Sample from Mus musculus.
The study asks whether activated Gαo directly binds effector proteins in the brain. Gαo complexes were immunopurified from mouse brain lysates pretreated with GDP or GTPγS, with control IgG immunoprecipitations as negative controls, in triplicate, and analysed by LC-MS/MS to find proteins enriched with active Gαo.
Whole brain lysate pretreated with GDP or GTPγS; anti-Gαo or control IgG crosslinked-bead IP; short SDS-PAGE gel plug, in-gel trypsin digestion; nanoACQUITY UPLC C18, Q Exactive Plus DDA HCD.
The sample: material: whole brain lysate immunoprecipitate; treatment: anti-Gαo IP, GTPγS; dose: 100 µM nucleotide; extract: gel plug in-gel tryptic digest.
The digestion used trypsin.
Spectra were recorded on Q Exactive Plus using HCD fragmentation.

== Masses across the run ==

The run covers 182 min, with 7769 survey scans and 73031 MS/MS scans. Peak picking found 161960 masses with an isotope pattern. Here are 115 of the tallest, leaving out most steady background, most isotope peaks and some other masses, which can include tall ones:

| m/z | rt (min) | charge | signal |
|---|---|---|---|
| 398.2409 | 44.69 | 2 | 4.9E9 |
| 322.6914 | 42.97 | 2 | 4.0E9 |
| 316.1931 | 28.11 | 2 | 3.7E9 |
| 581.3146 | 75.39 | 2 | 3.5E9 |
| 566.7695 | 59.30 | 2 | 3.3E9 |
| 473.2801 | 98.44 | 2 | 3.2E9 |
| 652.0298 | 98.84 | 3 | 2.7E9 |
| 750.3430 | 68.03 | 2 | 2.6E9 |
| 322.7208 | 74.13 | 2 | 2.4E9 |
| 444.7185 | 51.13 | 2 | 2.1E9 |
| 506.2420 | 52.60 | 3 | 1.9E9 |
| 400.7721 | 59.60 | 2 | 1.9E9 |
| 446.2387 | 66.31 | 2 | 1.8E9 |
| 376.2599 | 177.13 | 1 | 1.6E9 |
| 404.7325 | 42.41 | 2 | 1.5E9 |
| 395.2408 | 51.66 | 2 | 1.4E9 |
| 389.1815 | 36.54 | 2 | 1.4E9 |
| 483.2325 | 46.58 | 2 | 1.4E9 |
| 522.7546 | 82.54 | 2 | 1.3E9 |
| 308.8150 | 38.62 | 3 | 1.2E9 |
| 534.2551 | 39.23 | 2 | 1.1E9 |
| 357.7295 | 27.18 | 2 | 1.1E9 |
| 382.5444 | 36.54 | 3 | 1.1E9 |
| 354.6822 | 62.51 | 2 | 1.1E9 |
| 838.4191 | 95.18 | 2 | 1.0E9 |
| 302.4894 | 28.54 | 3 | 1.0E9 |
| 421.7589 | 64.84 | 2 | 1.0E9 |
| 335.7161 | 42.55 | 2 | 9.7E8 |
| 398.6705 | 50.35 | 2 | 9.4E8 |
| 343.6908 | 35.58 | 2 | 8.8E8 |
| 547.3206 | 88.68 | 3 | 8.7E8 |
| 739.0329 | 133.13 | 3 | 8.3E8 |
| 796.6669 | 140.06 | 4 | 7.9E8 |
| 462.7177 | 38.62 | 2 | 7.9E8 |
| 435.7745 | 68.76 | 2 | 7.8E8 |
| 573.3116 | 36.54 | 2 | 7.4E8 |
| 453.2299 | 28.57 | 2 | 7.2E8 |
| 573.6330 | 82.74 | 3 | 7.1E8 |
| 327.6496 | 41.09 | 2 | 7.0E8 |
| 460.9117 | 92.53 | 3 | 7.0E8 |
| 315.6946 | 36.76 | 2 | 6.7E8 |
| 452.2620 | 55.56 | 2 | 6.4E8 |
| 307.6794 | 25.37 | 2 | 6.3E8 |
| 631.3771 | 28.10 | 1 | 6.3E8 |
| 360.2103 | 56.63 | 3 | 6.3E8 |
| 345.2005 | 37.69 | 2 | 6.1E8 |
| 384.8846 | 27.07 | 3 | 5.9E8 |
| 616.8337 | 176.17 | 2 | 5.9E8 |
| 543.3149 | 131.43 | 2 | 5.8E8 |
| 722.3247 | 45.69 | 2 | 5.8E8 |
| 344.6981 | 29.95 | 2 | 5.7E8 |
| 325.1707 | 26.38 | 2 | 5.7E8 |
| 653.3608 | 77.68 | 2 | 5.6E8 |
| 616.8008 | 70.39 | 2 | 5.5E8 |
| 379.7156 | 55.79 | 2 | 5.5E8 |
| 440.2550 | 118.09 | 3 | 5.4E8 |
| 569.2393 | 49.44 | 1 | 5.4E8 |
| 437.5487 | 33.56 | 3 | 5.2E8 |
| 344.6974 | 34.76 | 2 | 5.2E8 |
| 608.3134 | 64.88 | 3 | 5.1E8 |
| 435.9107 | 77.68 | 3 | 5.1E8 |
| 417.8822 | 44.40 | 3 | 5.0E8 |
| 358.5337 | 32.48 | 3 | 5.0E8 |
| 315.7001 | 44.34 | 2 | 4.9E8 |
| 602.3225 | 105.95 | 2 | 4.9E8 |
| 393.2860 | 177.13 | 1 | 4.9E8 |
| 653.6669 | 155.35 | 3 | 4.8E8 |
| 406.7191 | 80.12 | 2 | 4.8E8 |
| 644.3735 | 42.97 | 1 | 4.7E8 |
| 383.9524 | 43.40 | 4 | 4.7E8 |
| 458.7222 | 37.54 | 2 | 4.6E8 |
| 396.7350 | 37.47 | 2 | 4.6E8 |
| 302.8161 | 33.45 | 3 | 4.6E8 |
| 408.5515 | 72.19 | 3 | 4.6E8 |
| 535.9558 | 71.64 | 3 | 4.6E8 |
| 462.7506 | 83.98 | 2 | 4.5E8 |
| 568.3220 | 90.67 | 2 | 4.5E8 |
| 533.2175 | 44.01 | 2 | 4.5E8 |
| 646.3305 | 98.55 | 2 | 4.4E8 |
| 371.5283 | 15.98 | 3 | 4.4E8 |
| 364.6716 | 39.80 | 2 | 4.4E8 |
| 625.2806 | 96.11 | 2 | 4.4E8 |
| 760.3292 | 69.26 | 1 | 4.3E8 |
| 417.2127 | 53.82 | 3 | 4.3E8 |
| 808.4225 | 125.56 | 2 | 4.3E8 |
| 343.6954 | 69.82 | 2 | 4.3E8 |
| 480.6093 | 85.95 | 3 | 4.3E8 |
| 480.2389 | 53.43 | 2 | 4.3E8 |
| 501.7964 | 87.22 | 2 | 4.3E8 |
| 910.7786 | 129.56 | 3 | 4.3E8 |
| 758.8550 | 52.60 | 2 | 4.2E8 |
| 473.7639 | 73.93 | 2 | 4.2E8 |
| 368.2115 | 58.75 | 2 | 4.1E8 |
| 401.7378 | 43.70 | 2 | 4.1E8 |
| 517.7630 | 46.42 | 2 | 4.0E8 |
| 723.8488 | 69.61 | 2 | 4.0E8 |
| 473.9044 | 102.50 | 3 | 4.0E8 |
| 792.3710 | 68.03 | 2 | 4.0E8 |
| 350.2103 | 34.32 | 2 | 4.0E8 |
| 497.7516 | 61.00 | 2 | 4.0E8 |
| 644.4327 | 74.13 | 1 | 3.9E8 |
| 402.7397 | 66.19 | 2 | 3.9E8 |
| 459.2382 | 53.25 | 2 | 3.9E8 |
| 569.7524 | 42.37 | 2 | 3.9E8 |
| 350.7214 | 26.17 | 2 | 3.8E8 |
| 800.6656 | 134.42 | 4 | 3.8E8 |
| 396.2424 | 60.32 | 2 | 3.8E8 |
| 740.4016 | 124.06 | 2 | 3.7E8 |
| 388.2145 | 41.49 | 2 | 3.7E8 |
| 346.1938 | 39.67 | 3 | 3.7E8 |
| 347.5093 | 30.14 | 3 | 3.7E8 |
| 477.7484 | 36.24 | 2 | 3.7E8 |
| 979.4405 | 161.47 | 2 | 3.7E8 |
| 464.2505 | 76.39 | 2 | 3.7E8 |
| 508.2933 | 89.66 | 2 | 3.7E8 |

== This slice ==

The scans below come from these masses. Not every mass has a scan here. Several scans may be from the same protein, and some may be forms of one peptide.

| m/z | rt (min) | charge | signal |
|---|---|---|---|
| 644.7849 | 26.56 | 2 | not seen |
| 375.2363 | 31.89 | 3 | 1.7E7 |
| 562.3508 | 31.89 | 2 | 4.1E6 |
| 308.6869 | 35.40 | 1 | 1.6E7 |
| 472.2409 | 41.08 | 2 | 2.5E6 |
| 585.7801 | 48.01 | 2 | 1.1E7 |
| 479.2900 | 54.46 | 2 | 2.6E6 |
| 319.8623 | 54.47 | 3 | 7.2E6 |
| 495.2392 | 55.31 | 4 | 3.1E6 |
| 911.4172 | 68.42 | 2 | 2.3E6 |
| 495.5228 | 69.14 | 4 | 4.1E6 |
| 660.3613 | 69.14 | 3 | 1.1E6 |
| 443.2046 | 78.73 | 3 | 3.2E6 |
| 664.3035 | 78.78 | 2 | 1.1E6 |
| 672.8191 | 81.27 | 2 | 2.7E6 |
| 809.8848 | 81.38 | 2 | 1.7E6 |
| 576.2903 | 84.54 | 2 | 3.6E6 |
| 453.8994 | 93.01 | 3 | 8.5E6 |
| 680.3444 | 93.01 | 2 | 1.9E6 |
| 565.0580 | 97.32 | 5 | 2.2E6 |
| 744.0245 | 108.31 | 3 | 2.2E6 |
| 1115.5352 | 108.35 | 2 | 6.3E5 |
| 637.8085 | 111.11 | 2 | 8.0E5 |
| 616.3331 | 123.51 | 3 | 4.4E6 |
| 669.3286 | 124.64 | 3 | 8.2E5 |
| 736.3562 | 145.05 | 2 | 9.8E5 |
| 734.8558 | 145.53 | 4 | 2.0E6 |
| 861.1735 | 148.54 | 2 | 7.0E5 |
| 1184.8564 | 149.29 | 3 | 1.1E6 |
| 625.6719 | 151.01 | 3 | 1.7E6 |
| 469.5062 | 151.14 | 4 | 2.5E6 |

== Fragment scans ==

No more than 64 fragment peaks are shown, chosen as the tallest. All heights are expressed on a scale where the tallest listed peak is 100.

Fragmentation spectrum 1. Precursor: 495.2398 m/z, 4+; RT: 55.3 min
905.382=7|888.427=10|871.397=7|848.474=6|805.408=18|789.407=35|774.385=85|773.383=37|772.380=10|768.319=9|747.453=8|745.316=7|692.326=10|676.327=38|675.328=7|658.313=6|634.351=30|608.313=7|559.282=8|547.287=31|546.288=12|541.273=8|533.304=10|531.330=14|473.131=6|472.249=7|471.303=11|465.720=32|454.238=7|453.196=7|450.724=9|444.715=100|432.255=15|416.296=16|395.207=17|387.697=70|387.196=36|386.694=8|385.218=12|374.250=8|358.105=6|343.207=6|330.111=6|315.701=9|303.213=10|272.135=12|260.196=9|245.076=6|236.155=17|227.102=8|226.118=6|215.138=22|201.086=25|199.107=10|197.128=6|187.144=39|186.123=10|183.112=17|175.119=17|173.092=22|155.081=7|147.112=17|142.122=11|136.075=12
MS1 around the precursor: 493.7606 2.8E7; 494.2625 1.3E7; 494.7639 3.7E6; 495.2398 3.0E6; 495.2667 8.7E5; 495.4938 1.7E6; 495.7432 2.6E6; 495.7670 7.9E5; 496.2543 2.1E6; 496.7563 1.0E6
Peptide call: RDLSSSSGLGLHDSSSNMK
Probability: 0.90
Source protein: [F-actin]-monooxygenase MICAL3 (Mical3, Q8CJ19)
Interpreted peaks:
y(1): 147.112
b(2): 272.135
b(3): 385.218
y(8)(2+): 453.196
b(4)-18: 454.238
b(4): 472.249
b(5)-18: 541.273
b(5): 559.282
y(7): 768.319
y(8): 905.382

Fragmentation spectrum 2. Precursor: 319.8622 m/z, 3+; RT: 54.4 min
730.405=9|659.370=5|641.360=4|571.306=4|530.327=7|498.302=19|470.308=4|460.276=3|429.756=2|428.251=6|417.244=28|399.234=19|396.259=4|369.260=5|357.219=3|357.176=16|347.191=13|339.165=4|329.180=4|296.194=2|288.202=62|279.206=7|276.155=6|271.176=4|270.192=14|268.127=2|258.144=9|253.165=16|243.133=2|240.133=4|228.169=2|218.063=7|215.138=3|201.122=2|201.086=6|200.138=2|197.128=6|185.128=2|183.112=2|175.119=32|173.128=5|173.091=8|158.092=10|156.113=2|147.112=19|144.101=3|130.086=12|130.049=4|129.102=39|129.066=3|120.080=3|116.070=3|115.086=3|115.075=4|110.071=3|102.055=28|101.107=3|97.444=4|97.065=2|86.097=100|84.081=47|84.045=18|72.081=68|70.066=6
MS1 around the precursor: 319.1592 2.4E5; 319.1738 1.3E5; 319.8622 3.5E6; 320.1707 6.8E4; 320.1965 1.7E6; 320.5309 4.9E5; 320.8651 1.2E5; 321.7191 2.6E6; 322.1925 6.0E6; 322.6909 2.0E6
Peptide call: VKAELELR
Probability: 0.99
Source protein: [F-actin]-monooxygenase MICAL3 (Mical3, Q8CJ19)
Interpreted peaks:
imm(V): 72.081
imm(E-18): 84.045
imm(K-17): 84.081
imm(L/I): 86.097
imm(K): 101.107
imm(E): 102.055
y(1)-17: 158.092
int AE-28: 173.091
y(1): 175.119
int KA: 200.138
int AE: 201.086
int EL-28: 215.138
b(2): 228.169
int EL: 243.133
y(2): 288.202
int KAE: 329.180
y(3)-18: 399.234
y(3): 417.244
b(4): 428.251
y(7)(2+): 429.756
y(4): 530.327
y(5)-18: 641.360
y(5): 659.370
y(6): 730.405
Probable co-eluting peptide: LRVELAEK [z=3] - y(1) 147.112, b(2) 270.192, y(2) 276.155, y(3) 347.191, b(3) 369.260, y(4) 460.276, b(4) 498.302

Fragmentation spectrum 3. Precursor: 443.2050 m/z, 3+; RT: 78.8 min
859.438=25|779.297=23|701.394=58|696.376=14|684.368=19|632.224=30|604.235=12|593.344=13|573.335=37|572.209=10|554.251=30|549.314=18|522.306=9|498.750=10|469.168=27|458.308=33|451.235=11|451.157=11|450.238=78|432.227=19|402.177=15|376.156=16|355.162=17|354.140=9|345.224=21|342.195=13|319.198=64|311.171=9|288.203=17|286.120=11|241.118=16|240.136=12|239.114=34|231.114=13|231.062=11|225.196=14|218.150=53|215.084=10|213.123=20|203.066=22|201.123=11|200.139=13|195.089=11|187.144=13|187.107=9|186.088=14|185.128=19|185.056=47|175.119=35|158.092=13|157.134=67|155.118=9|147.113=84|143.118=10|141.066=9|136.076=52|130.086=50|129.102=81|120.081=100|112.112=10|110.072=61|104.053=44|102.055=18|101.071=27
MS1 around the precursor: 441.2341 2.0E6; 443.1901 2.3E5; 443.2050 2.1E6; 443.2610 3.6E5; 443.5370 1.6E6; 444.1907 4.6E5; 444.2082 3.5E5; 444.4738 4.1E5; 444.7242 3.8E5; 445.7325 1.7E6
Peptide call: DDTHYFVMTAK
Probability: 0.99
Source protein: [F-actin]-monooxygenase MICAL3 (Mical3, Q8CJ19)
Interpreted peaks:
imm(M): 104.053
imm(H): 110.072
imm(F): 120.081
y(1)-18: 129.102
y(1)-17: 130.086
imm(Y): 136.076
y(1): 147.113
y(2)-18: 200.139
y(2)-17: 201.123
a(2): 203.066
y(2): 218.150
b(2): 231.062
int TH: 239.114
y(3): 319.198
int DTH: 354.140
int THY: 402.177
y(4)-18: 432.227
y(4): 450.238
b(4)-18: 451.157
b(4): 469.168
y(8)(2+): 498.750
y(6): 696.376
b(6): 779.297
y(7): 859.438
Probable co-eluting peptide: ALQDLGLR [z=2] - y(1) 175.119, b(2) 185.128, y(2) 288.203, y(3) 345.224, y(4) 458.308, y(5) 573.335, y(6) 701.394

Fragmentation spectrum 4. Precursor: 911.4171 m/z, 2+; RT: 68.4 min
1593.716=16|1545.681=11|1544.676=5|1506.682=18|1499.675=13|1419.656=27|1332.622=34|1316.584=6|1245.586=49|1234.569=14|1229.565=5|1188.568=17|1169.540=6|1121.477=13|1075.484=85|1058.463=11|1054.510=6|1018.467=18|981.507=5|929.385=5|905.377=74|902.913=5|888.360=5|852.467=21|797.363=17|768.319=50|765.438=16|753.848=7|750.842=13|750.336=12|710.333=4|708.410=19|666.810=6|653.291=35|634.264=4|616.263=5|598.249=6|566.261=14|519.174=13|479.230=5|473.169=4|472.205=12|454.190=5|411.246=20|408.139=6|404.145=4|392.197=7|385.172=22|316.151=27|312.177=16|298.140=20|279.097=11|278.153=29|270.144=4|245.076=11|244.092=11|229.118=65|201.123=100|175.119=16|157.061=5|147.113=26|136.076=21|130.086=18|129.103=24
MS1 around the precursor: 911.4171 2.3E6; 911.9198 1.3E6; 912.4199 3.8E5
Against scan 1, this peptide measures about 156.11 Da lighter. Shared peaks include scan 1's y(1), y(7) and y(8).
Peptide call: DLSSSSGLGLHDSSSNMK
Probability: 0.99
Source protein: [F-actin]-monooxygenase MICAL3 (Mical3, Q8CJ19)
Interpreted peaks:
y(1)-18: 129.103
y(1)-17: 130.086
y(1): 147.113
a(2): 201.123
b(2): 229.118
y(2): 278.153
b(3)-18: 298.140
b(3): 316.151
b(4)-18: 385.172
y(3): 392.197
b(5)-18: 472.205
y(4): 479.230
y(5): 566.261
b(7)-18: 616.263
b(7): 634.264
y(6): 653.291
y(13)(2+): 666.810
y(14)(2+): 710.333
y(15)(2+): 753.848
y(7): 768.319
y(16)(2+): 797.363
y(8)-17: 888.360
precursor-17(2+): 902.913
y(8): 905.377
y(9): 1018.467
b(11): 1054.510
y(10)-17: 1058.463
y(10): 1075.484
b(12): 1169.540
y(11): 1188.568
y(12): 1245.586
y(13): 1332.622
y(14): 1419.656
y(15): 1506.682
b(16): 1544.676
y(16): 1593.716

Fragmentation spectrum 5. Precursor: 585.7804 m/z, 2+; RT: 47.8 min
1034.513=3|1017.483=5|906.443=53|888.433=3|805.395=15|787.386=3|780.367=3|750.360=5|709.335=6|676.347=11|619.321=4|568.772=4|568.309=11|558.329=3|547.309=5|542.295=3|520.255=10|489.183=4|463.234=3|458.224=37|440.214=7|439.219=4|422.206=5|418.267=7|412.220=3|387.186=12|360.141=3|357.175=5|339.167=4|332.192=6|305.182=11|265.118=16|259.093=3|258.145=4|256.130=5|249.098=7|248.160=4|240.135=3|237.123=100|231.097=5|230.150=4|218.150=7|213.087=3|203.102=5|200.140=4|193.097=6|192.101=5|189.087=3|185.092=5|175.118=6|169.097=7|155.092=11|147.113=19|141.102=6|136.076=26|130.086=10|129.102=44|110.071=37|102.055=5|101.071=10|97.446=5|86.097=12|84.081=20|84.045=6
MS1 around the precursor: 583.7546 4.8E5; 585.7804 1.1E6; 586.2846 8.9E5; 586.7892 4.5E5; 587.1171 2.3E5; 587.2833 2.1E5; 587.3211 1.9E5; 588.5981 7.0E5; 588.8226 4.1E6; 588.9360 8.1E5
Peptide call: TYTEEELSAK
Probability: 0.99
Source protein: [F-actin]-monooxygenase MICAL3 (Mical3, Q8CJ19)
Interpreted peaks:
imm(E-18): 84.045
imm(K-17): 84.081
imm(L/I): 86.097
imm(E): 102.055
y(1)-18: 129.102
y(1)-17: 130.086
imm(Y): 136.076
y(1): 147.113
y(2)-18: 200.140
int TE-28: 203.102
int TE-18: 213.087
y(2): 218.150
int TE: 231.097
a(2): 237.123
int EE: 259.093
b(2): 265.118
y(3): 305.182
int TEE: 360.141
y(4): 418.267
int TEEE: 489.183
y(5): 547.309
y(6): 676.347
y(7)-18: 787.386
y(7): 805.395
y(8)-18: 888.433
y(8): 906.443

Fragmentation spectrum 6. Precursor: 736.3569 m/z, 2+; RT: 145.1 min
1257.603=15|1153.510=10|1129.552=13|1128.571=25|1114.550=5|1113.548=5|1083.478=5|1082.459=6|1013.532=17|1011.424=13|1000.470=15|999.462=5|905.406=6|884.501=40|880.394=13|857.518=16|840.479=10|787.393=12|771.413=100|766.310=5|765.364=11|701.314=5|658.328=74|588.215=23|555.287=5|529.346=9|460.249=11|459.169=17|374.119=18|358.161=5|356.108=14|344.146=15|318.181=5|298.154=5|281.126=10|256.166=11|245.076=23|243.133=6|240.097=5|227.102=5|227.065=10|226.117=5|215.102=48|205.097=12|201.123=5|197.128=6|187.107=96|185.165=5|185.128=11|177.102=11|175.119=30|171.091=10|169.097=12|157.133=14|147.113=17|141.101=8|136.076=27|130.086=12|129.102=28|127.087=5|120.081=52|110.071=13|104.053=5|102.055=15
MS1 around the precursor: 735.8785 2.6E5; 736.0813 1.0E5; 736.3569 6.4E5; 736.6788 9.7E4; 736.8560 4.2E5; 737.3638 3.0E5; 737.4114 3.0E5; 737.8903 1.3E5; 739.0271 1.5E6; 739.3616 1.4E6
Peptide call: GFLAAMDSAWM(ox)VR with an M+1 precursor
Probability: 0.55
Runners-up: GFLAAMDSAW(ox)MVR with an M+1 precursor 0.20; something unlisted 0.25
Source protein: [F-actin]-monooxygenase MICAL3 (Mical3, Q8CJ19), if the peptide is right
Interpreted peaks (best match):
imm(M): 104.053
imm(F): 120.081
y(1): 175.119
a(2): 177.102
b(2): 205.097
b(3): 318.181
b(5): 460.249
y(6): 765.364
y(7): 880.394
y(8): 1011.424
y(9): 1082.459
y(10): 1153.510

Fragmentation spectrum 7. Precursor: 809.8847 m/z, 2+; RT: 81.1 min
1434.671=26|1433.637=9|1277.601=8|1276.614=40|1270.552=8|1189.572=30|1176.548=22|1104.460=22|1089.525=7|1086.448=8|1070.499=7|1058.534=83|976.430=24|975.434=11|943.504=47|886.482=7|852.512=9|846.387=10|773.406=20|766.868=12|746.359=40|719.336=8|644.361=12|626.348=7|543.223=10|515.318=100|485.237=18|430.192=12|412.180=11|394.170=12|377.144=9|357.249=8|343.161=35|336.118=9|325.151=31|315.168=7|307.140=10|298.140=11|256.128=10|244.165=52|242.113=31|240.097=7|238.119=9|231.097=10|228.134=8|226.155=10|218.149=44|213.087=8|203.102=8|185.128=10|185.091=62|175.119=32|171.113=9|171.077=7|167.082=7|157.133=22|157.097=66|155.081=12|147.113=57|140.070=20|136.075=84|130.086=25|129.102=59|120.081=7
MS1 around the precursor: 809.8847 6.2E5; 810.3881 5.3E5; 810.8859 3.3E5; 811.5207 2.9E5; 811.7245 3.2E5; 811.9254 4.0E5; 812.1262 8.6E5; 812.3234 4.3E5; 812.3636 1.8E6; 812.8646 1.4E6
Peptide call: SPGTSMN(deam)GLEEPSIAK
Probability: 0.99
Source protein: [F-actin]-monooxygenase MICAL3 (Mical3, Q8CJ19)
Interpreted peaks:
y(1)-18: 129.102
y(1)-17: 130.086
y(1): 147.113
int PG: 155.081
a(2): 157.097
int IA-28: 157.133
b(2)-18: 167.082
int GL: 171.113
b(2): 185.091
int IA: 185.128
y(2): 218.149
int PGT-18: 238.119
b(3): 242.113
int PGT: 256.128
a(4): 315.168
b(4)-18: 325.151
b(4): 343.161
b(5)-18: 412.180
b(5): 430.192
y(5): 515.318
b(6)-18: 543.223
y(6)-18: 626.348
y(6): 644.361
y(7): 773.406
y(8): 886.482
y(9): 943.504
y(10): 1058.534
b(11)-18: 1086.448
b(11): 1104.460
y(11): 1189.572
y(12): 1276.614
y(14): 1434.671

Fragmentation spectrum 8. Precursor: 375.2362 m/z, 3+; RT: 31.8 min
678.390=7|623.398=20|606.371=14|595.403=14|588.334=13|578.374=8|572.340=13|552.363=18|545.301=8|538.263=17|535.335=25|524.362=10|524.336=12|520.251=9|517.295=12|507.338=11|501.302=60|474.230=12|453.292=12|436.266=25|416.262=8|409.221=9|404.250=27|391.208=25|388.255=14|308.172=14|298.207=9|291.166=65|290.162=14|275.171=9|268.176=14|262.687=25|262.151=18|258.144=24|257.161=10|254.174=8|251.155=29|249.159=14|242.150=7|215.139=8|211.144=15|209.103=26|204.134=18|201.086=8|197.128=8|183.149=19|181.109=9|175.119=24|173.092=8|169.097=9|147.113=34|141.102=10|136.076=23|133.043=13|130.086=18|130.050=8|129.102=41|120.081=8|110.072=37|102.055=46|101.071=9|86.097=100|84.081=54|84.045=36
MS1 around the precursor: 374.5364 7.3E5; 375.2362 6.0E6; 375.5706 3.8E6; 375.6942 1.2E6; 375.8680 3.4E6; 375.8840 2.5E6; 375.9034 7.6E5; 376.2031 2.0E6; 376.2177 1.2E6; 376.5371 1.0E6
Peptide call: KRPAVAPLSGK
Probability: 0.99
Source protein: [F-actin]-monooxygenase MICAL3 (Mical3, Q8CJ19)
Interpreted peaks:
imm(K-17): 84.081
imm(L/I): 86.097
y(1)-18: 129.102
y(1)-17: 130.086
y(1): 147.113
y(2): 204.134
y(5)-18(2+): 242.150
y(5)(2+): 251.155
int LSG: 258.144
b(2)-17: 268.176
y(3): 291.166
y(4): 404.250
b(4)-17: 436.266
b(4): 453.292
y(5): 501.302
a(5): 524.362
b(5)-17: 535.335
b(5): 552.363
y(6): 572.340
a(6): 595.403
b(6)-17: 606.371
b(6): 623.398

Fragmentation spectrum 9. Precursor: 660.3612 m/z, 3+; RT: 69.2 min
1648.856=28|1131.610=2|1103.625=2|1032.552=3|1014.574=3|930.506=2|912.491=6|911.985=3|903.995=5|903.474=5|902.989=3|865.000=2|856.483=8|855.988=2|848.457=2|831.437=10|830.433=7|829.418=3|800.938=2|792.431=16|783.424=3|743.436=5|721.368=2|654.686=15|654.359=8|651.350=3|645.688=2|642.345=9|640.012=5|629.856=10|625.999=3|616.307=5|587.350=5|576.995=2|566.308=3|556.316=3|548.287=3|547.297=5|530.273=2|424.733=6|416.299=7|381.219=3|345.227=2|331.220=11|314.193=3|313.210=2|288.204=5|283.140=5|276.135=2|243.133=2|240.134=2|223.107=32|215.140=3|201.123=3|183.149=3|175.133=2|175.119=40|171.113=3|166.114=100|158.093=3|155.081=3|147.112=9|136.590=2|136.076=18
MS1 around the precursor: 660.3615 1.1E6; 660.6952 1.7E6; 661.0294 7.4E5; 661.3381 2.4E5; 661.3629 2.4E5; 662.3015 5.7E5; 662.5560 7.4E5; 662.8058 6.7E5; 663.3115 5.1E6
Peptide call: SYKGERPTLVSTLTDRR
Probability: 0.99
Source protein: [F-actin]-monooxygenase MICAL3 (Mical3, Q8CJ19)
Interpreted peaks:
imm(Y): 136.076
y(1)-17: 158.093
y(2)(2+): 166.114
y(1): 175.119
int TL: 215.140
a(2): 223.107
b(5)(2+): 283.140
y(2)-18: 313.210
y(2)-17: 314.193
y(2): 331.220
y(6)(2+): 381.219
y(7)(2+): 424.733
y(4)-17: 530.273
y(4): 547.297
b(10)(2+): 566.308
y(15)(3+): 576.995
y(11)(2+): 629.856
b(12)-18(2+): 651.350
precursor-18(3+): 654.359
precursor-17(3+): 654.686
b(6): 721.368
y(14)-17(2+): 792.431
y(14)(2+): 800.938
y(7)-18: 830.433
y(7)-17: 831.437
y(7): 848.457
y(15)-18(2+): 855.988
y(15)-17(2+): 856.483
y(15)(2+): 865.000
b(16)(2+): 902.989
y(8)-17: 930.506
b(9): 1032.552
a(10): 1103.625
b(10): 1131.610
b(15): 1648.856

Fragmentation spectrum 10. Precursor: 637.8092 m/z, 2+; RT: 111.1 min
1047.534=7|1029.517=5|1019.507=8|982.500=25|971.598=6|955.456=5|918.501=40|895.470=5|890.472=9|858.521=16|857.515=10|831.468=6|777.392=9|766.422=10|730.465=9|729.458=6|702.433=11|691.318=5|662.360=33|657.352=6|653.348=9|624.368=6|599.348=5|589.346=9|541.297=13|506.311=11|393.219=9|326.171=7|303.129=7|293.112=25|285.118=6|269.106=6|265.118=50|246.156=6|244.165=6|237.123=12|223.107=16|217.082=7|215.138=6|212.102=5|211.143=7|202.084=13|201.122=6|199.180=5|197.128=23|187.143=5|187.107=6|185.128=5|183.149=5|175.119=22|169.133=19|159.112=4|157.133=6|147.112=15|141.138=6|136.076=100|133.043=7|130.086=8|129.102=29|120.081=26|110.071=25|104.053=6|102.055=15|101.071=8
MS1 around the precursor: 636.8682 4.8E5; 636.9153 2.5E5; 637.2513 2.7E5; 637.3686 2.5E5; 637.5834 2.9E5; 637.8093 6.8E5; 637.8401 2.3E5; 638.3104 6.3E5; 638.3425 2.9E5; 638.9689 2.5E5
Peptide call: YESELM(ox)IFAR
Probability: 0.99
Source protein: [F-actin]-monooxygenase MICAL3 (Mical3, Q8CJ19)
Interpreted peaks:
imm(E): 102.055
imm(M): 104.053
imm(F): 120.081
imm(Y): 136.076
y(1): 175.119
y(2): 246.156
a(2): 265.118
b(2): 293.112
y(3): 393.219
y(4): 506.311
y(5)-64: 589.346
y(5): 653.348
y(6)-64: 702.433
y(6): 766.422
y(7)-64: 831.468
y(7): 895.470
y(8)-64: 918.501
y(8): 982.500

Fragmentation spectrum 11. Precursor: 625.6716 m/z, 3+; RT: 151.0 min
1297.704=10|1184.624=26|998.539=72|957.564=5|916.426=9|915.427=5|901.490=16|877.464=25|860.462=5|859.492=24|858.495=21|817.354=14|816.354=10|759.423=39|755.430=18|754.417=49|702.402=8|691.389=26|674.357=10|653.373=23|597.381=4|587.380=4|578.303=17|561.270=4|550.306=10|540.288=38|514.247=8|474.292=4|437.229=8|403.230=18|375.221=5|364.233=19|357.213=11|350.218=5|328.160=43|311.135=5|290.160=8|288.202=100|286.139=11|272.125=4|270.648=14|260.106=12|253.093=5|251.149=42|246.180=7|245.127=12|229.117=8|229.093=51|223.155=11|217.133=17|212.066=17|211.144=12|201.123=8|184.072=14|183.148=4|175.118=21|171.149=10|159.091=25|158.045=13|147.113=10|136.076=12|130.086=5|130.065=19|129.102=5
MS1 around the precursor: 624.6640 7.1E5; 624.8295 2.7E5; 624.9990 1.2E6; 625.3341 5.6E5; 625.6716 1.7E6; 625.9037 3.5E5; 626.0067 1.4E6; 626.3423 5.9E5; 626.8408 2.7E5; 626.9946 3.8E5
Peptide call: NNVLHLWPFTIHDLR
Probability: 0.99
Source protein: [F-actin]-monooxygenase MICAL3 (Mical3, Q8CJ19) (or a close relative)
Interpreted peaks:
imm(W): 159.091
y(1): 175.118
int DL-28: 201.123
b(2)-17: 212.066
int PF-28: 217.133
int LH-28: 223.155
b(2): 229.093
int DL: 229.117
int PF: 245.127
int LH: 251.149
int HD: 253.093
y(4)(2+): 270.648
y(2): 288.202
b(3)-17: 311.135
b(3): 328.160
int VLH: 350.218
int LHL: 364.233
y(3): 403.230
int HLW: 437.229
y(4): 540.288
a(5): 550.306
b(5): 578.303
y(5): 653.373
b(6)-17: 674.357
b(6): 691.389
y(6): 754.417
b(7): 877.464
y(7): 901.490
y(8): 998.539
y(9): 1184.624
y(10): 1297.704
Probable co-eluting peptide: MQINAEEVVVGDLVEVK [z=3] - y(1) 147.113, y(2) 246.180, b(2) 260.106, y(3) 375.221, y(4) 474.292, y(5) 587.380, y(6) 702.402, y(7) 759.423, b(7) 816.354, y(8) 858.495, b(8) 915.427, y(9) 957.564

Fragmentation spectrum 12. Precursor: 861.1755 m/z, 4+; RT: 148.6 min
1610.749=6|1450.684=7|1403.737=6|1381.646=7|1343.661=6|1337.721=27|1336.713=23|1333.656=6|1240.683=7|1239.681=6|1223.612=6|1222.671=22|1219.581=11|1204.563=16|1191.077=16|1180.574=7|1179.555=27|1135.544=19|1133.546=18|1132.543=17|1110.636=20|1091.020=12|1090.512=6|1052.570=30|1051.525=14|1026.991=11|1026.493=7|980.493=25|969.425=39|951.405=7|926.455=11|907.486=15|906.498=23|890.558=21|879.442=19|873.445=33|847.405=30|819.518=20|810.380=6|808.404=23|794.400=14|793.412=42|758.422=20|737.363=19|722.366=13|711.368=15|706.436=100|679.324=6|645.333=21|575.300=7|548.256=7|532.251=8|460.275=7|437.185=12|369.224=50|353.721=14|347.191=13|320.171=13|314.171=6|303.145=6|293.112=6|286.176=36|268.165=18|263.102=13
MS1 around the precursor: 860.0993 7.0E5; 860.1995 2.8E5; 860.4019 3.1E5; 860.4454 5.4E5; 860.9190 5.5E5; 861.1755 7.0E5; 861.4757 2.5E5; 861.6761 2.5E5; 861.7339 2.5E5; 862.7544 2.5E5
Peptide call: YRPDLIDFDSLDEQNVEKNNQLAFDIAEK with an M+2 precursor
Probability: 0.80
Runners-up: something unlisted 0.20
Source protein: [F-actin]-monooxygenase MICAL3 (Mical3, Q8CJ19), if the peptide is right
Interpreted peaks:
b(2)-17: 303.145
b(5)-18(2+): 314.171
b(2): 320.171
y(3): 347.191
y(4): 460.275
b(4): 532.251
y(5): 575.300
b(5): 645.333
y(6): 722.366
b(6): 758.422
y(7): 793.412
b(7): 873.445
y(8): 906.498
b(9): 1135.544
b(10)-18: 1204.563
b(12): 1450.684

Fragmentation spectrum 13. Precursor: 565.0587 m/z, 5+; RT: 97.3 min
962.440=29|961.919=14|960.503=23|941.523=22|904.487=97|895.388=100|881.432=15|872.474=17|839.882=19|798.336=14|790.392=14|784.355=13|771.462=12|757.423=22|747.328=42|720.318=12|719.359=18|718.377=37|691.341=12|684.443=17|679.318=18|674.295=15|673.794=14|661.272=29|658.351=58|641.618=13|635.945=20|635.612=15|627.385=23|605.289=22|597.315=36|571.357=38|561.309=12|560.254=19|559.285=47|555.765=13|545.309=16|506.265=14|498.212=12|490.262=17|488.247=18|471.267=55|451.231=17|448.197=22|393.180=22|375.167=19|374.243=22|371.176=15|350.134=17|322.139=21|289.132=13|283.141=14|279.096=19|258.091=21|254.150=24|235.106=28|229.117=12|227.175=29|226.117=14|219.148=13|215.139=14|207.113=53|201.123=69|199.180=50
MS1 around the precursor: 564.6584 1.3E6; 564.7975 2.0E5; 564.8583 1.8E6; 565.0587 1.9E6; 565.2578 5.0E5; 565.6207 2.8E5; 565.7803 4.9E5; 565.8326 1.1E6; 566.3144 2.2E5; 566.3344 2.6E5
Peptide call: LSAYAYDIEDGKFYC(cam)KPHYC(cam)YR with an M+2 precursor
Probability: 0.99
Source protein: [F-actin]-monooxygenase MICAL3 (Mical3, Q8CJ19)
Interpreted peaks:
b(2): 201.123
b(3)-18: 254.150
int SAY: 322.139
int AYD: 350.134
int SAYA: 393.180
y(6)(2+): 448.197
b(5)-18: 488.247
y(3): 498.212
b(5): 506.265
y(12)(3+): 560.254
y(14)(3+): 641.618
y(4): 661.272
y(9)(2+): 673.794
y(9)(2+)+i: 674.295
y(15)(3+): 679.318
y(10)(2+): 747.328
b(7): 784.355
y(5): 798.336
y(12)(2+): 839.882
y(6): 895.388
y(14)(2+): 961.919

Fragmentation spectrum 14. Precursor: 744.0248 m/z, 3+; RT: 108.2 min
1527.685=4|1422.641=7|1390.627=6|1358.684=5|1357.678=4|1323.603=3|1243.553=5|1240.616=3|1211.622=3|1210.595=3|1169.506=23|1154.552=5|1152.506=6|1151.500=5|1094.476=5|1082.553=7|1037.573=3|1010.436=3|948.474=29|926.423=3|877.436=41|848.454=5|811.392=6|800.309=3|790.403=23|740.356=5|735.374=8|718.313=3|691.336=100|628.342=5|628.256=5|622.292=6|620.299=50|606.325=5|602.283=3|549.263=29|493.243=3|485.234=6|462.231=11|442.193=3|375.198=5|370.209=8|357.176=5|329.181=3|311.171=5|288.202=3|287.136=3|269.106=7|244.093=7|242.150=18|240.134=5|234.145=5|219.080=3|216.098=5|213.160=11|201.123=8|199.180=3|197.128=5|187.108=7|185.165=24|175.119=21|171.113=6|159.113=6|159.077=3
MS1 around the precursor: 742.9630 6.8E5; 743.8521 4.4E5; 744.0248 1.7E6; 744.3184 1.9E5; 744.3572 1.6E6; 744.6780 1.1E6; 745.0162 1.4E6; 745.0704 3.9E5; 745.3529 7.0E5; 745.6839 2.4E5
Peptide call: GALQDGPTADAN(deam)GLASVAASSAER
Probability: 0.95
Source protein: [F-actin]-monooxygenase MICAL3 (Mical3, Q8CJ19)
Interpreted peaks:
int AS: 159.077
int SV-28: 159.113
int GL: 171.113
y(1): 175.119
int SV: 187.108
int QD-28: 216.098
b(3): 242.150
int QD: 244.093
y(2)-17: 287.136
int GLAS: 329.181
int LQD: 357.176
b(4): 370.209
y(3): 375.198
y(4): 462.231
b(5): 485.234
y(5): 549.263
y(6)-18: 602.283
y(6): 620.299
y(7): 691.336
b(8): 740.356
y(8): 790.403
b(9): 811.392
y(9): 877.436
b(10): 926.423
y(10): 948.474
b(12)-18: 1094.476
b(13)-18: 1151.500
b(13)-18+i: 1152.506
b(13): 1169.506
b(16)-18: 1422.641

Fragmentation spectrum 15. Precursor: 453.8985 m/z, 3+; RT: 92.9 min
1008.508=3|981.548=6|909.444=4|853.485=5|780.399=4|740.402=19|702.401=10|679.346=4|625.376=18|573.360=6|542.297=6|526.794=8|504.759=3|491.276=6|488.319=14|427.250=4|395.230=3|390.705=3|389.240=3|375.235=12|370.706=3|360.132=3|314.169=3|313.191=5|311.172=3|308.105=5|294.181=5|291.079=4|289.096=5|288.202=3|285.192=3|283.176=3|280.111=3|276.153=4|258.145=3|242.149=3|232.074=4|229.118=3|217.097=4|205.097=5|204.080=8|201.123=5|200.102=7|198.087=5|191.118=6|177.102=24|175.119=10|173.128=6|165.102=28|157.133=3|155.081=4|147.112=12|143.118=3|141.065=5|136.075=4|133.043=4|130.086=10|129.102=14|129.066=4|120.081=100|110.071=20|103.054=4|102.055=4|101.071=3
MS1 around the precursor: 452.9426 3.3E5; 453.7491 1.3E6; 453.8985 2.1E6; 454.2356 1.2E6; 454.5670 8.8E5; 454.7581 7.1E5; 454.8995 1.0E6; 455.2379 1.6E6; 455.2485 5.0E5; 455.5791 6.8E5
Peptide call: FC(cam)AGAIDHISIR
Probability: 0.99
Source protein: [F-actin]-monooxygenase MICAL3 (Mical3, Q8CJ19)
Interpreted peaks:
int AG-28: 101.071
imm(H): 110.071
imm(F): 120.081
int AG: 129.066
imm(C(cam)): 133.043
int IS-28: 173.128
y(1): 175.119
int AGA: 200.102
int IS: 201.123
int C(cam)A-28: 204.080
int ID: 229.118
int C(cam)A: 232.074
int GAI: 242.149
a(2): 280.111
y(2): 288.202
int C(cam)AG: 289.096
b(2): 308.105
y(5)(2+): 313.191
int C(cam)AGA: 360.132
y(6)(2+): 370.706
y(3): 375.235
y(7)(2+): 427.250
y(4): 488.319
y(9)(2+): 491.276
y(10)(2+): 526.794
y(5): 625.376
y(6): 740.402
y(7): 853.485
y(9): 981.548

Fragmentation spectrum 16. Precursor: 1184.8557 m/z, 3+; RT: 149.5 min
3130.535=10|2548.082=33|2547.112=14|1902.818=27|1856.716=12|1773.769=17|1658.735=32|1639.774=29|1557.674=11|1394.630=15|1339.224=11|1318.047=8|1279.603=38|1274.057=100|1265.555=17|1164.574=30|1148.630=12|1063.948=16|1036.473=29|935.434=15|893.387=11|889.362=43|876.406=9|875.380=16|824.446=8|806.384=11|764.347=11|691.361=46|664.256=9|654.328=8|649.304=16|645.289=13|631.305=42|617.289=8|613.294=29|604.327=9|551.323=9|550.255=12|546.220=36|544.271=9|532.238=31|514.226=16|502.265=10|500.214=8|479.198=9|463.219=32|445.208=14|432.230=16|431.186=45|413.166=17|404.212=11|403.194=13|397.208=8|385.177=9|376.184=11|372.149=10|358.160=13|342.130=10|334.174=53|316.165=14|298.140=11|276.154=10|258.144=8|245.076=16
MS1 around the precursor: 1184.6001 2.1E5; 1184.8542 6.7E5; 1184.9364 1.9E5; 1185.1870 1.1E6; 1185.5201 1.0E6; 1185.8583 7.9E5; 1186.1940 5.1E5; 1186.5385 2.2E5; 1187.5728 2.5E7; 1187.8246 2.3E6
Peptide call: SFVESVDEIPFADDVEDTYDDKTEDSSLQEK
Probability: 0.99
Source protein: [F-actin]-monooxygenase MICAL3 (Mical3, Q8CJ19)
Interpreted peaks:
int DE: 245.076
y(2)-18: 258.144
y(2): 276.154
b(3)-18: 316.165
b(3): 334.174
int DEI: 358.160
int FVE: 376.184
y(3): 404.212
b(4)-18: 445.208
b(4): 463.219
b(5)-18: 532.238
int PFADD: 546.220
b(5): 550.255
y(5): 604.327
b(6)-18: 631.305
int PFADDV: 645.289
y(6): 691.361
b(7): 764.347
y(7): 806.384
b(8)-18: 875.380
b(8): 893.387
y(8): 935.434
y(9): 1036.473
y(10): 1164.574
y(22)-17(2+): 1265.555
y(22)(2+): 1274.057
y(11): 1279.603
y(12): 1394.630
y(13): 1557.674
y(14): 1658.735
y(15): 1773.769
y(16): 1902.818
y(22): 2547.112

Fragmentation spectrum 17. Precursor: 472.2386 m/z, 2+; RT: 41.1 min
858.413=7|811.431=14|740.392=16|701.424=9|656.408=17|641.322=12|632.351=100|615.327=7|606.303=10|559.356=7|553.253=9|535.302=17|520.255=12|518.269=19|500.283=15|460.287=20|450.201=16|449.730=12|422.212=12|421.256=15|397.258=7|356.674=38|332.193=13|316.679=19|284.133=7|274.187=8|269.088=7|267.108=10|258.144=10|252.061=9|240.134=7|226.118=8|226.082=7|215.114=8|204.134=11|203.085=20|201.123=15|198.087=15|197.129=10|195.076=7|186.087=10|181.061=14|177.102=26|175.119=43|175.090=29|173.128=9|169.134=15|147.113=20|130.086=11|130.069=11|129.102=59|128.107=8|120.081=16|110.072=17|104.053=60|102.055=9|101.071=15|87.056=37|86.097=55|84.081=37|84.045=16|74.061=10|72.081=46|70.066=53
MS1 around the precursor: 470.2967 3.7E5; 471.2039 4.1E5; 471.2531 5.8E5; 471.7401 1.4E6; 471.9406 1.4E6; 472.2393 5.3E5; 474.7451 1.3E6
Peptide call: MAVEDHLK with an M+1 precursor
Probability: 0.80
Runners-up: something unlisted 0.20
Source protein: [F-actin]-monooxygenase MICAL3 (Mical3, Q8CJ19), if the peptide is right
Interpreted peaks:
imm(V): 72.081
imm(E-18): 84.045
imm(K-17): 84.081
imm(L/I): 86.097
imm(E): 102.055
imm(M): 104.053
imm(H): 110.072
y(1)-18: 129.102
y(1)-17: 130.086
y(1): 147.113
a(2): 175.090
b(2): 203.085
y(3): 397.258
y(5): 641.322
y(6): 740.392
y(7): 811.431

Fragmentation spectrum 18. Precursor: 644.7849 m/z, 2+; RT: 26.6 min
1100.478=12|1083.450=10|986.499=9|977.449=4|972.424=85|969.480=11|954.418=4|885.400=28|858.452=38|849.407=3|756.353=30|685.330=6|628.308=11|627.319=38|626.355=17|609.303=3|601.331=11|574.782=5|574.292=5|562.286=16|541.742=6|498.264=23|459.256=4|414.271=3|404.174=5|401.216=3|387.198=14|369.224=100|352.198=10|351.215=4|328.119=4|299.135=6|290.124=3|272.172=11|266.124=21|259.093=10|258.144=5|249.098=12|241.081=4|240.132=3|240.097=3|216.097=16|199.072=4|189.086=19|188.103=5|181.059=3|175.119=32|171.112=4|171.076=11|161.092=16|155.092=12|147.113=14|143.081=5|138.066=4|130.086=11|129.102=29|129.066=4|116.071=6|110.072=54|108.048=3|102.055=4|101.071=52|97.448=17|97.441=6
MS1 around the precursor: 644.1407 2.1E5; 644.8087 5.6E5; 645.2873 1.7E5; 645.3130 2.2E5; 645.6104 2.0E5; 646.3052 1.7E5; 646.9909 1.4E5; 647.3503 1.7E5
Peptide call: TSQSEEEEPPR
Probability: 0.99
Source protein: [F-actin]-monooxygenase MICAL3 (Mical3, Q8CJ19)
Interpreted peaks:
imm(Q): 101.071
imm(E): 102.055
a(2): 161.092
b(2)-18: 171.076
y(1): 175.119
int SQ-28: 188.103
b(2): 189.086
int SQ: 216.097
int EE-18: 241.081
int EE: 259.093
y(2): 272.172
b(3)-18: 299.135
y(3)-18: 351.215
y(3)-17: 352.198
y(3): 369.224
b(4): 404.174
y(4): 498.264
y(9)-18(2+): 541.742
y(5)-18: 609.303
y(6): 756.353
y(7): 885.400
y(8)-18: 954.418
y(8): 972.424
y(9)-17: 1083.450
y(9): 1100.478

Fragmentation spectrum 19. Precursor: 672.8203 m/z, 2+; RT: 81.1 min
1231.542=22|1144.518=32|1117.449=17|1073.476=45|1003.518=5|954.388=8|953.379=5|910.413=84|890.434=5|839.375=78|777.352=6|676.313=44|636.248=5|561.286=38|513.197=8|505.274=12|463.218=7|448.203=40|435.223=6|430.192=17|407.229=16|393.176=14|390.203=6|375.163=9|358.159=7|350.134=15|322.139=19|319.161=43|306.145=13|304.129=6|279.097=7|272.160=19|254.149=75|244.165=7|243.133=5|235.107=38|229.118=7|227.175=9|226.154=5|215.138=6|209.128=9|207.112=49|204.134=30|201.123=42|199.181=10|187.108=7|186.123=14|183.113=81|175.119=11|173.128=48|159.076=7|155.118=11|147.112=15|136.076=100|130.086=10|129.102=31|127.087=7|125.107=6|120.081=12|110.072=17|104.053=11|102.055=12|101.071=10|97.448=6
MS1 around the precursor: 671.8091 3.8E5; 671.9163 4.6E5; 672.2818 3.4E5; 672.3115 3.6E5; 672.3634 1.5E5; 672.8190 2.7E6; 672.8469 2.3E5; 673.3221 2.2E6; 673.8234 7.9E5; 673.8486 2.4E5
Peptide call: LSAYAYDIEDGK
Probability: 0.99
Source protein: [F-actin]-monooxygenase MICAL3 (Mical3, Q8CJ19)
Interpreted peaks:
imm(E): 102.055
y(1)-18: 129.102
y(1)-17: 130.086
imm(Y): 136.076
y(1): 147.112
int SA: 159.076
a(2): 173.128
b(2)-18: 183.113
y(2)-18: 186.123
y(2)-17: 187.108
b(2): 201.123
y(2): 204.134
int AY-28: 207.112
int IE-28: 215.138
int DI: 229.118
int AY: 235.107
int IE: 243.133
a(3): 244.165
b(3)-18: 254.149
b(3): 272.160
int YD: 279.097
int SAY-18: 304.129
int AYA: 306.145
y(3): 319.161
int SAY: 322.139
int AYD: 350.134
int DIE: 358.159
int SAYA: 393.176
a(4): 407.229
y(4)-18: 430.192
b(4): 435.223
y(4): 448.203
int AYDI: 463.218
int YAYD: 513.197
y(5): 561.286
y(6): 676.313
y(7): 839.375
y(8): 910.413
y(9): 1073.476
y(10): 1144.518
y(11): 1231.542

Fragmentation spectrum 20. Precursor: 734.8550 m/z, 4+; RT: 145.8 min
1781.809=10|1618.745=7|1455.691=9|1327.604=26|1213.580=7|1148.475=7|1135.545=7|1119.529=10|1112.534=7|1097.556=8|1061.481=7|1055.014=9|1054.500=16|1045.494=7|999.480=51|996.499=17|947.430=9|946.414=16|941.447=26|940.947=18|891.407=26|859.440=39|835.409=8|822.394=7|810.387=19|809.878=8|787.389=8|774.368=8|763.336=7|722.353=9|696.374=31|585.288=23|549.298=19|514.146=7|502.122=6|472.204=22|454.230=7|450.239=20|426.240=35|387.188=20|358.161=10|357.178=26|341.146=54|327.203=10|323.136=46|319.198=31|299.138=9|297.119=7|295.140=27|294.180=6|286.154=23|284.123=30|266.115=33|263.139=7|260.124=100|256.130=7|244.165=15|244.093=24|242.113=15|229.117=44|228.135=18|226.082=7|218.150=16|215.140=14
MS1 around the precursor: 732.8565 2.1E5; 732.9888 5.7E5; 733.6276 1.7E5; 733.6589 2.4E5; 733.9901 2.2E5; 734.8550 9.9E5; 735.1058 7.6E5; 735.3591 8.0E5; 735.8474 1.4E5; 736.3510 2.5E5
Against scan 3, this peptide measures about 1608.80 Da heavier. Recurring here: scan 3's y(2), y(3), y(4), y(6) and y(7).
Peptide call: EATGIDLENIVYYKDDTHYFVMTAK
Probability: 0.99
Source protein: [F-actin]-monooxygenase MICAL3 (Mical3, Q8CJ19)
Interpreted peaks:
y(2): 218.150
b(3)-18: 284.123
y(3): 319.198
int NIV: 327.203
b(4)-18: 341.146
int LEN: 357.178
int DLE: 358.161
int TGID: 387.188
y(4): 450.239
b(5)-18: 454.230
int DLEN: 472.204
y(5): 549.298
y(6): 696.374
y(13)(2+): 809.878
y(20)(3+): 822.394
y(7): 859.440
y(14)(2+): 891.407
y(15)(2+): 940.947
y(15)(2+)+i: 941.447
y(8): 996.499
y(17)-18(2+): 1045.494
y(17)(2+): 1054.500
y(9): 1097.556
y(11): 1327.604
y(12): 1455.691
y(13): 1618.745
y(14): 1781.809

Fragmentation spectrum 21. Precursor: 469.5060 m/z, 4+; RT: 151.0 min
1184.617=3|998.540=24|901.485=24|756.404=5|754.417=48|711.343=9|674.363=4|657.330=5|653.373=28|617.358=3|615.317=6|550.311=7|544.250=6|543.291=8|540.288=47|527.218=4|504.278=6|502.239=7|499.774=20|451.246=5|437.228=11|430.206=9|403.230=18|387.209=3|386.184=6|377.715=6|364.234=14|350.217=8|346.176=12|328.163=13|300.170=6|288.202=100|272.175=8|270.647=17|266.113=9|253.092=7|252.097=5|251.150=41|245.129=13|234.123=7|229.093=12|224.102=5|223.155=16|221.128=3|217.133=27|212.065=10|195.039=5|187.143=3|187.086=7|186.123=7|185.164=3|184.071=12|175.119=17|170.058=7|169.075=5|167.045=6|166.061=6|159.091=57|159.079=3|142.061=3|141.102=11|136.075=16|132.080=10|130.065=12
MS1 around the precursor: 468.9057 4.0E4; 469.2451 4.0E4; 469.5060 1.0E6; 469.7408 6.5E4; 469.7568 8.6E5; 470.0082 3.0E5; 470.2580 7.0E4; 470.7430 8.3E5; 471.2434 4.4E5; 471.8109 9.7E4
Same neutral mass as scan 11, in a different charge state and at about the same time. The peaks in common include that scan's y(3), y(4), y(4)(2+), y(5), y(6), y(7), y(8) and y(9).
Peptide call: NNVLHLWPFTIHDLR
Probability: 0.99
Source protein: [F-actin]-monooxygenase MICAL3 (Mical3, Q8CJ19) (or a close relative)
Interpreted peaks:
imm(W): 159.091
y(1): 175.119
b(2)-17: 212.065
int PF-28: 217.133
int LH-28: 223.155
b(2): 229.093
int PF: 245.129
int LH: 251.150
int HD: 253.092
y(4)(2+): 270.647
y(2): 288.202
a(3): 300.170
b(3): 328.163
int PFT: 346.176
int VLH: 350.217
int LHL: 364.234
y(6)(2+): 377.715
y(3): 403.230
int HLW: 437.228
y(7)(2+): 451.246
y(8)(2+): 499.774
y(4): 540.288
int LHLW: 550.311
y(5): 653.373
b(6)-17: 674.363
int PFTIHD: 711.343
y(6): 754.417
y(7): 901.485
y(8): 998.540
y(9): 1184.617

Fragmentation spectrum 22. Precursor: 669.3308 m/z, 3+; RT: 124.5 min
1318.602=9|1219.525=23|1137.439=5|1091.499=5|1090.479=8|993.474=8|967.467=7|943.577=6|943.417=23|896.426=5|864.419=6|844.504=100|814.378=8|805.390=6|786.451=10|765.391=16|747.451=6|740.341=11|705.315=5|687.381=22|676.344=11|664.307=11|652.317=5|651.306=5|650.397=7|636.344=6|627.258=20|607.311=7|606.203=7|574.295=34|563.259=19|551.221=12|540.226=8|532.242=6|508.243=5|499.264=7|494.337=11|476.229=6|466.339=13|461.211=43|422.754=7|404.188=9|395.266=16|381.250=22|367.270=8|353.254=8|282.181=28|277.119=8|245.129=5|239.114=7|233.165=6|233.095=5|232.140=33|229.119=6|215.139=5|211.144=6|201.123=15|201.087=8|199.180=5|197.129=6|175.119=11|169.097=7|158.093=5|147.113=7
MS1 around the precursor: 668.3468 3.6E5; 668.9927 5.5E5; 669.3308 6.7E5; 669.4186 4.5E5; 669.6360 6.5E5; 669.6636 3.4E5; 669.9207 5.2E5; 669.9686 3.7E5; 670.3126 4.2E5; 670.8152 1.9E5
Peptide call: THPVSEYEFEVIIGGDGR with an M+1 precursor
Probability: 0.99
Source protein: [F-actin]-monooxygenase MICAL3 (Mical3, Q8CJ19)
Interpreted peaks:
y(1)-17: 158.093
y(1): 175.119
y(2): 232.140
b(2): 239.114
y(4): 404.188
y(5): 461.211
y(6): 574.295
b(6): 651.306
y(7): 687.381
y(8): 786.451
b(7): 814.378
b(8): 943.417
b(9): 1090.479
b(10): 1219.525
b(11): 1318.602

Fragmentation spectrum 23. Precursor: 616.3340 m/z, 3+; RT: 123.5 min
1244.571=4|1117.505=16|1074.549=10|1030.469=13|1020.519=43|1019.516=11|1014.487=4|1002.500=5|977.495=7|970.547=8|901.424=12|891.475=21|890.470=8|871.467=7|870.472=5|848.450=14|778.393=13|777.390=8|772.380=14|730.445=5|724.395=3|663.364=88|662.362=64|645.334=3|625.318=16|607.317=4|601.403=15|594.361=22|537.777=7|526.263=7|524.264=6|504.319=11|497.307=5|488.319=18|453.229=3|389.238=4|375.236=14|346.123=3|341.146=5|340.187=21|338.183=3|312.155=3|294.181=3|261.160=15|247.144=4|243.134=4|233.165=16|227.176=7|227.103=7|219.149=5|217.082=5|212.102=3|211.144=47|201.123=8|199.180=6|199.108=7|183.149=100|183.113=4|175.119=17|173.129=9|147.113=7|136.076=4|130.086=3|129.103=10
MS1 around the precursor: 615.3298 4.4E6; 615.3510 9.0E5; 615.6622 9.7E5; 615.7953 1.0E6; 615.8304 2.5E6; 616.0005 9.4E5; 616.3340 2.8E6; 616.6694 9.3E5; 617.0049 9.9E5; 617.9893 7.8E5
Peptide call: GVILHDYTDTELLLSR with an M+2 precursor
Probability: 0.80
Runners-up: something unlisted 0.20
Source protein: [F-actin]-monooxygenase MICAL3 (Mical3, Q8CJ19), if the peptide is right
Interpreted peaks:
a(2): 129.103
imm(Y): 136.076
y(1): 175.119
y(3): 375.236
y(4): 488.319
y(5): 601.403
y(6): 730.445
b(9): 1014.487
b(11): 1244.571

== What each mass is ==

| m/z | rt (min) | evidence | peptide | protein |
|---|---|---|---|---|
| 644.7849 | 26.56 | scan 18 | TSQSEEEEPPR | Mical3 |
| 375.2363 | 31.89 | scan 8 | KRPAVAPLSGK | Mical3 |
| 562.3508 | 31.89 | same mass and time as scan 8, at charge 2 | KRPAVAPLSGK | Mical3 |
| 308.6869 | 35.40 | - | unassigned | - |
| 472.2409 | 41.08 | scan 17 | MAVEDHLK with an M+1 precursor (uncertain) | Mical3, if the peptide is right |
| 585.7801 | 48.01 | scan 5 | TYTEEELSAK | Mical3 |
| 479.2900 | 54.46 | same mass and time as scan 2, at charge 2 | VKAELELR | Mical3 |
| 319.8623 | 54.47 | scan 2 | VKAELELR | Mical3 |
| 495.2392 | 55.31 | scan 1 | RDLSSSSGLGLHDSSSNMK | Mical3 |
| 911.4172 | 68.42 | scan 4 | DLSSSSGLGLHDSSSNMK | Mical3 |
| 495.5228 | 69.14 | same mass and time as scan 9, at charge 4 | SYKGERPTLVSTLTDRR | Mical3 |
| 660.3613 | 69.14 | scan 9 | SYKGERPTLVSTLTDRR | Mical3 |
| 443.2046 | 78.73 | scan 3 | DDTHYFVMTAK | Mical3 |
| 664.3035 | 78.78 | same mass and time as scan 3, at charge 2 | DDTHYFVMTAK | Mical3 |
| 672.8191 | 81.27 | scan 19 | LSAYAYDIEDGK | Mical3 |
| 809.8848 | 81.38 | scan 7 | SPGTSMN(deam)GLEEPSIAK | Mical3 |
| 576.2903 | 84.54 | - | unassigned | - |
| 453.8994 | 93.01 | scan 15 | FC(cam)AGAIDHISIR | Mical3 |
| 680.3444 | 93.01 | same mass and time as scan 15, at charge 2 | FC(cam)AGAIDHISIR | Mical3 |
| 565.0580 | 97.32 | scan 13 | LSAYAYDIEDGKFYC(cam)KPHYC(cam)YR with an M+2 precursor | Mical3 |
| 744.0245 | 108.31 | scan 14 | GALQDGPTADAN(deam)GLASVAASSAER | Mical3 |
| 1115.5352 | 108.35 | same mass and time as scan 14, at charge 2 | GALQDGPTADAN(deam)GLASVAASSAER | Mical3 |
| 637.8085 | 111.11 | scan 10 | YESELM(ox)IFAR | Mical3 |
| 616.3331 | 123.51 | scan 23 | GVILHDYTDTELLLSR with an M+2 precursor (uncertain) | Mical3, if the peptide is right |
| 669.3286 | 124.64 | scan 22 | THPVSEYEFEVIIGGDGR with an M+1 precursor | Mical3 |
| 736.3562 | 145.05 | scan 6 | GFLAAMDSAWM(ox)VR with an M+1 precursor (uncertain) | Mical3, if the peptide is right |
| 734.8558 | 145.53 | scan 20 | EATGIDLENIVYYKDDTHYFVMTAK | Mical3 |
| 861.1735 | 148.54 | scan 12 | YRPDLIDFDSLDEQNVEKNNQLAFDIAEK with an M+2 precursor (uncertain) | Mical3, if the peptide is right |
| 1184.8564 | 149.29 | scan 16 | SFVESVDEIPFADDVEDTYDDKTEDSSLQEK | Mical3 |
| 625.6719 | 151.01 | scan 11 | NNVLHLWPFTIHDLR | Mical3 (or a close relative) |
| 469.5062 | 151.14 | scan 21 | NNVLHLWPFTIHDLR | Mical3 (or a close relative) |

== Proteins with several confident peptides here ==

- Scans 1, 2, 3, 4, 5, 7, 8, 9, 10, 11, 13, 14, 15, 16, 18, 19, 20, 21 and 22: 18 peptides of [F-actin]-monooxygenase MICAL3 (Mical3, Q8CJ19). These scans cover residues 124-138, 149-160, 208-225, 280-304, 684-711, 800-821, 829-839, 843-882, 1122-1129, 1418-1436, 1512-1542, 1809-1818 and 1901-1910 of its 1993 residues. 1 of the peptides could also come from a close relative. Scans 6, 12, 17 and 23 may belong here too.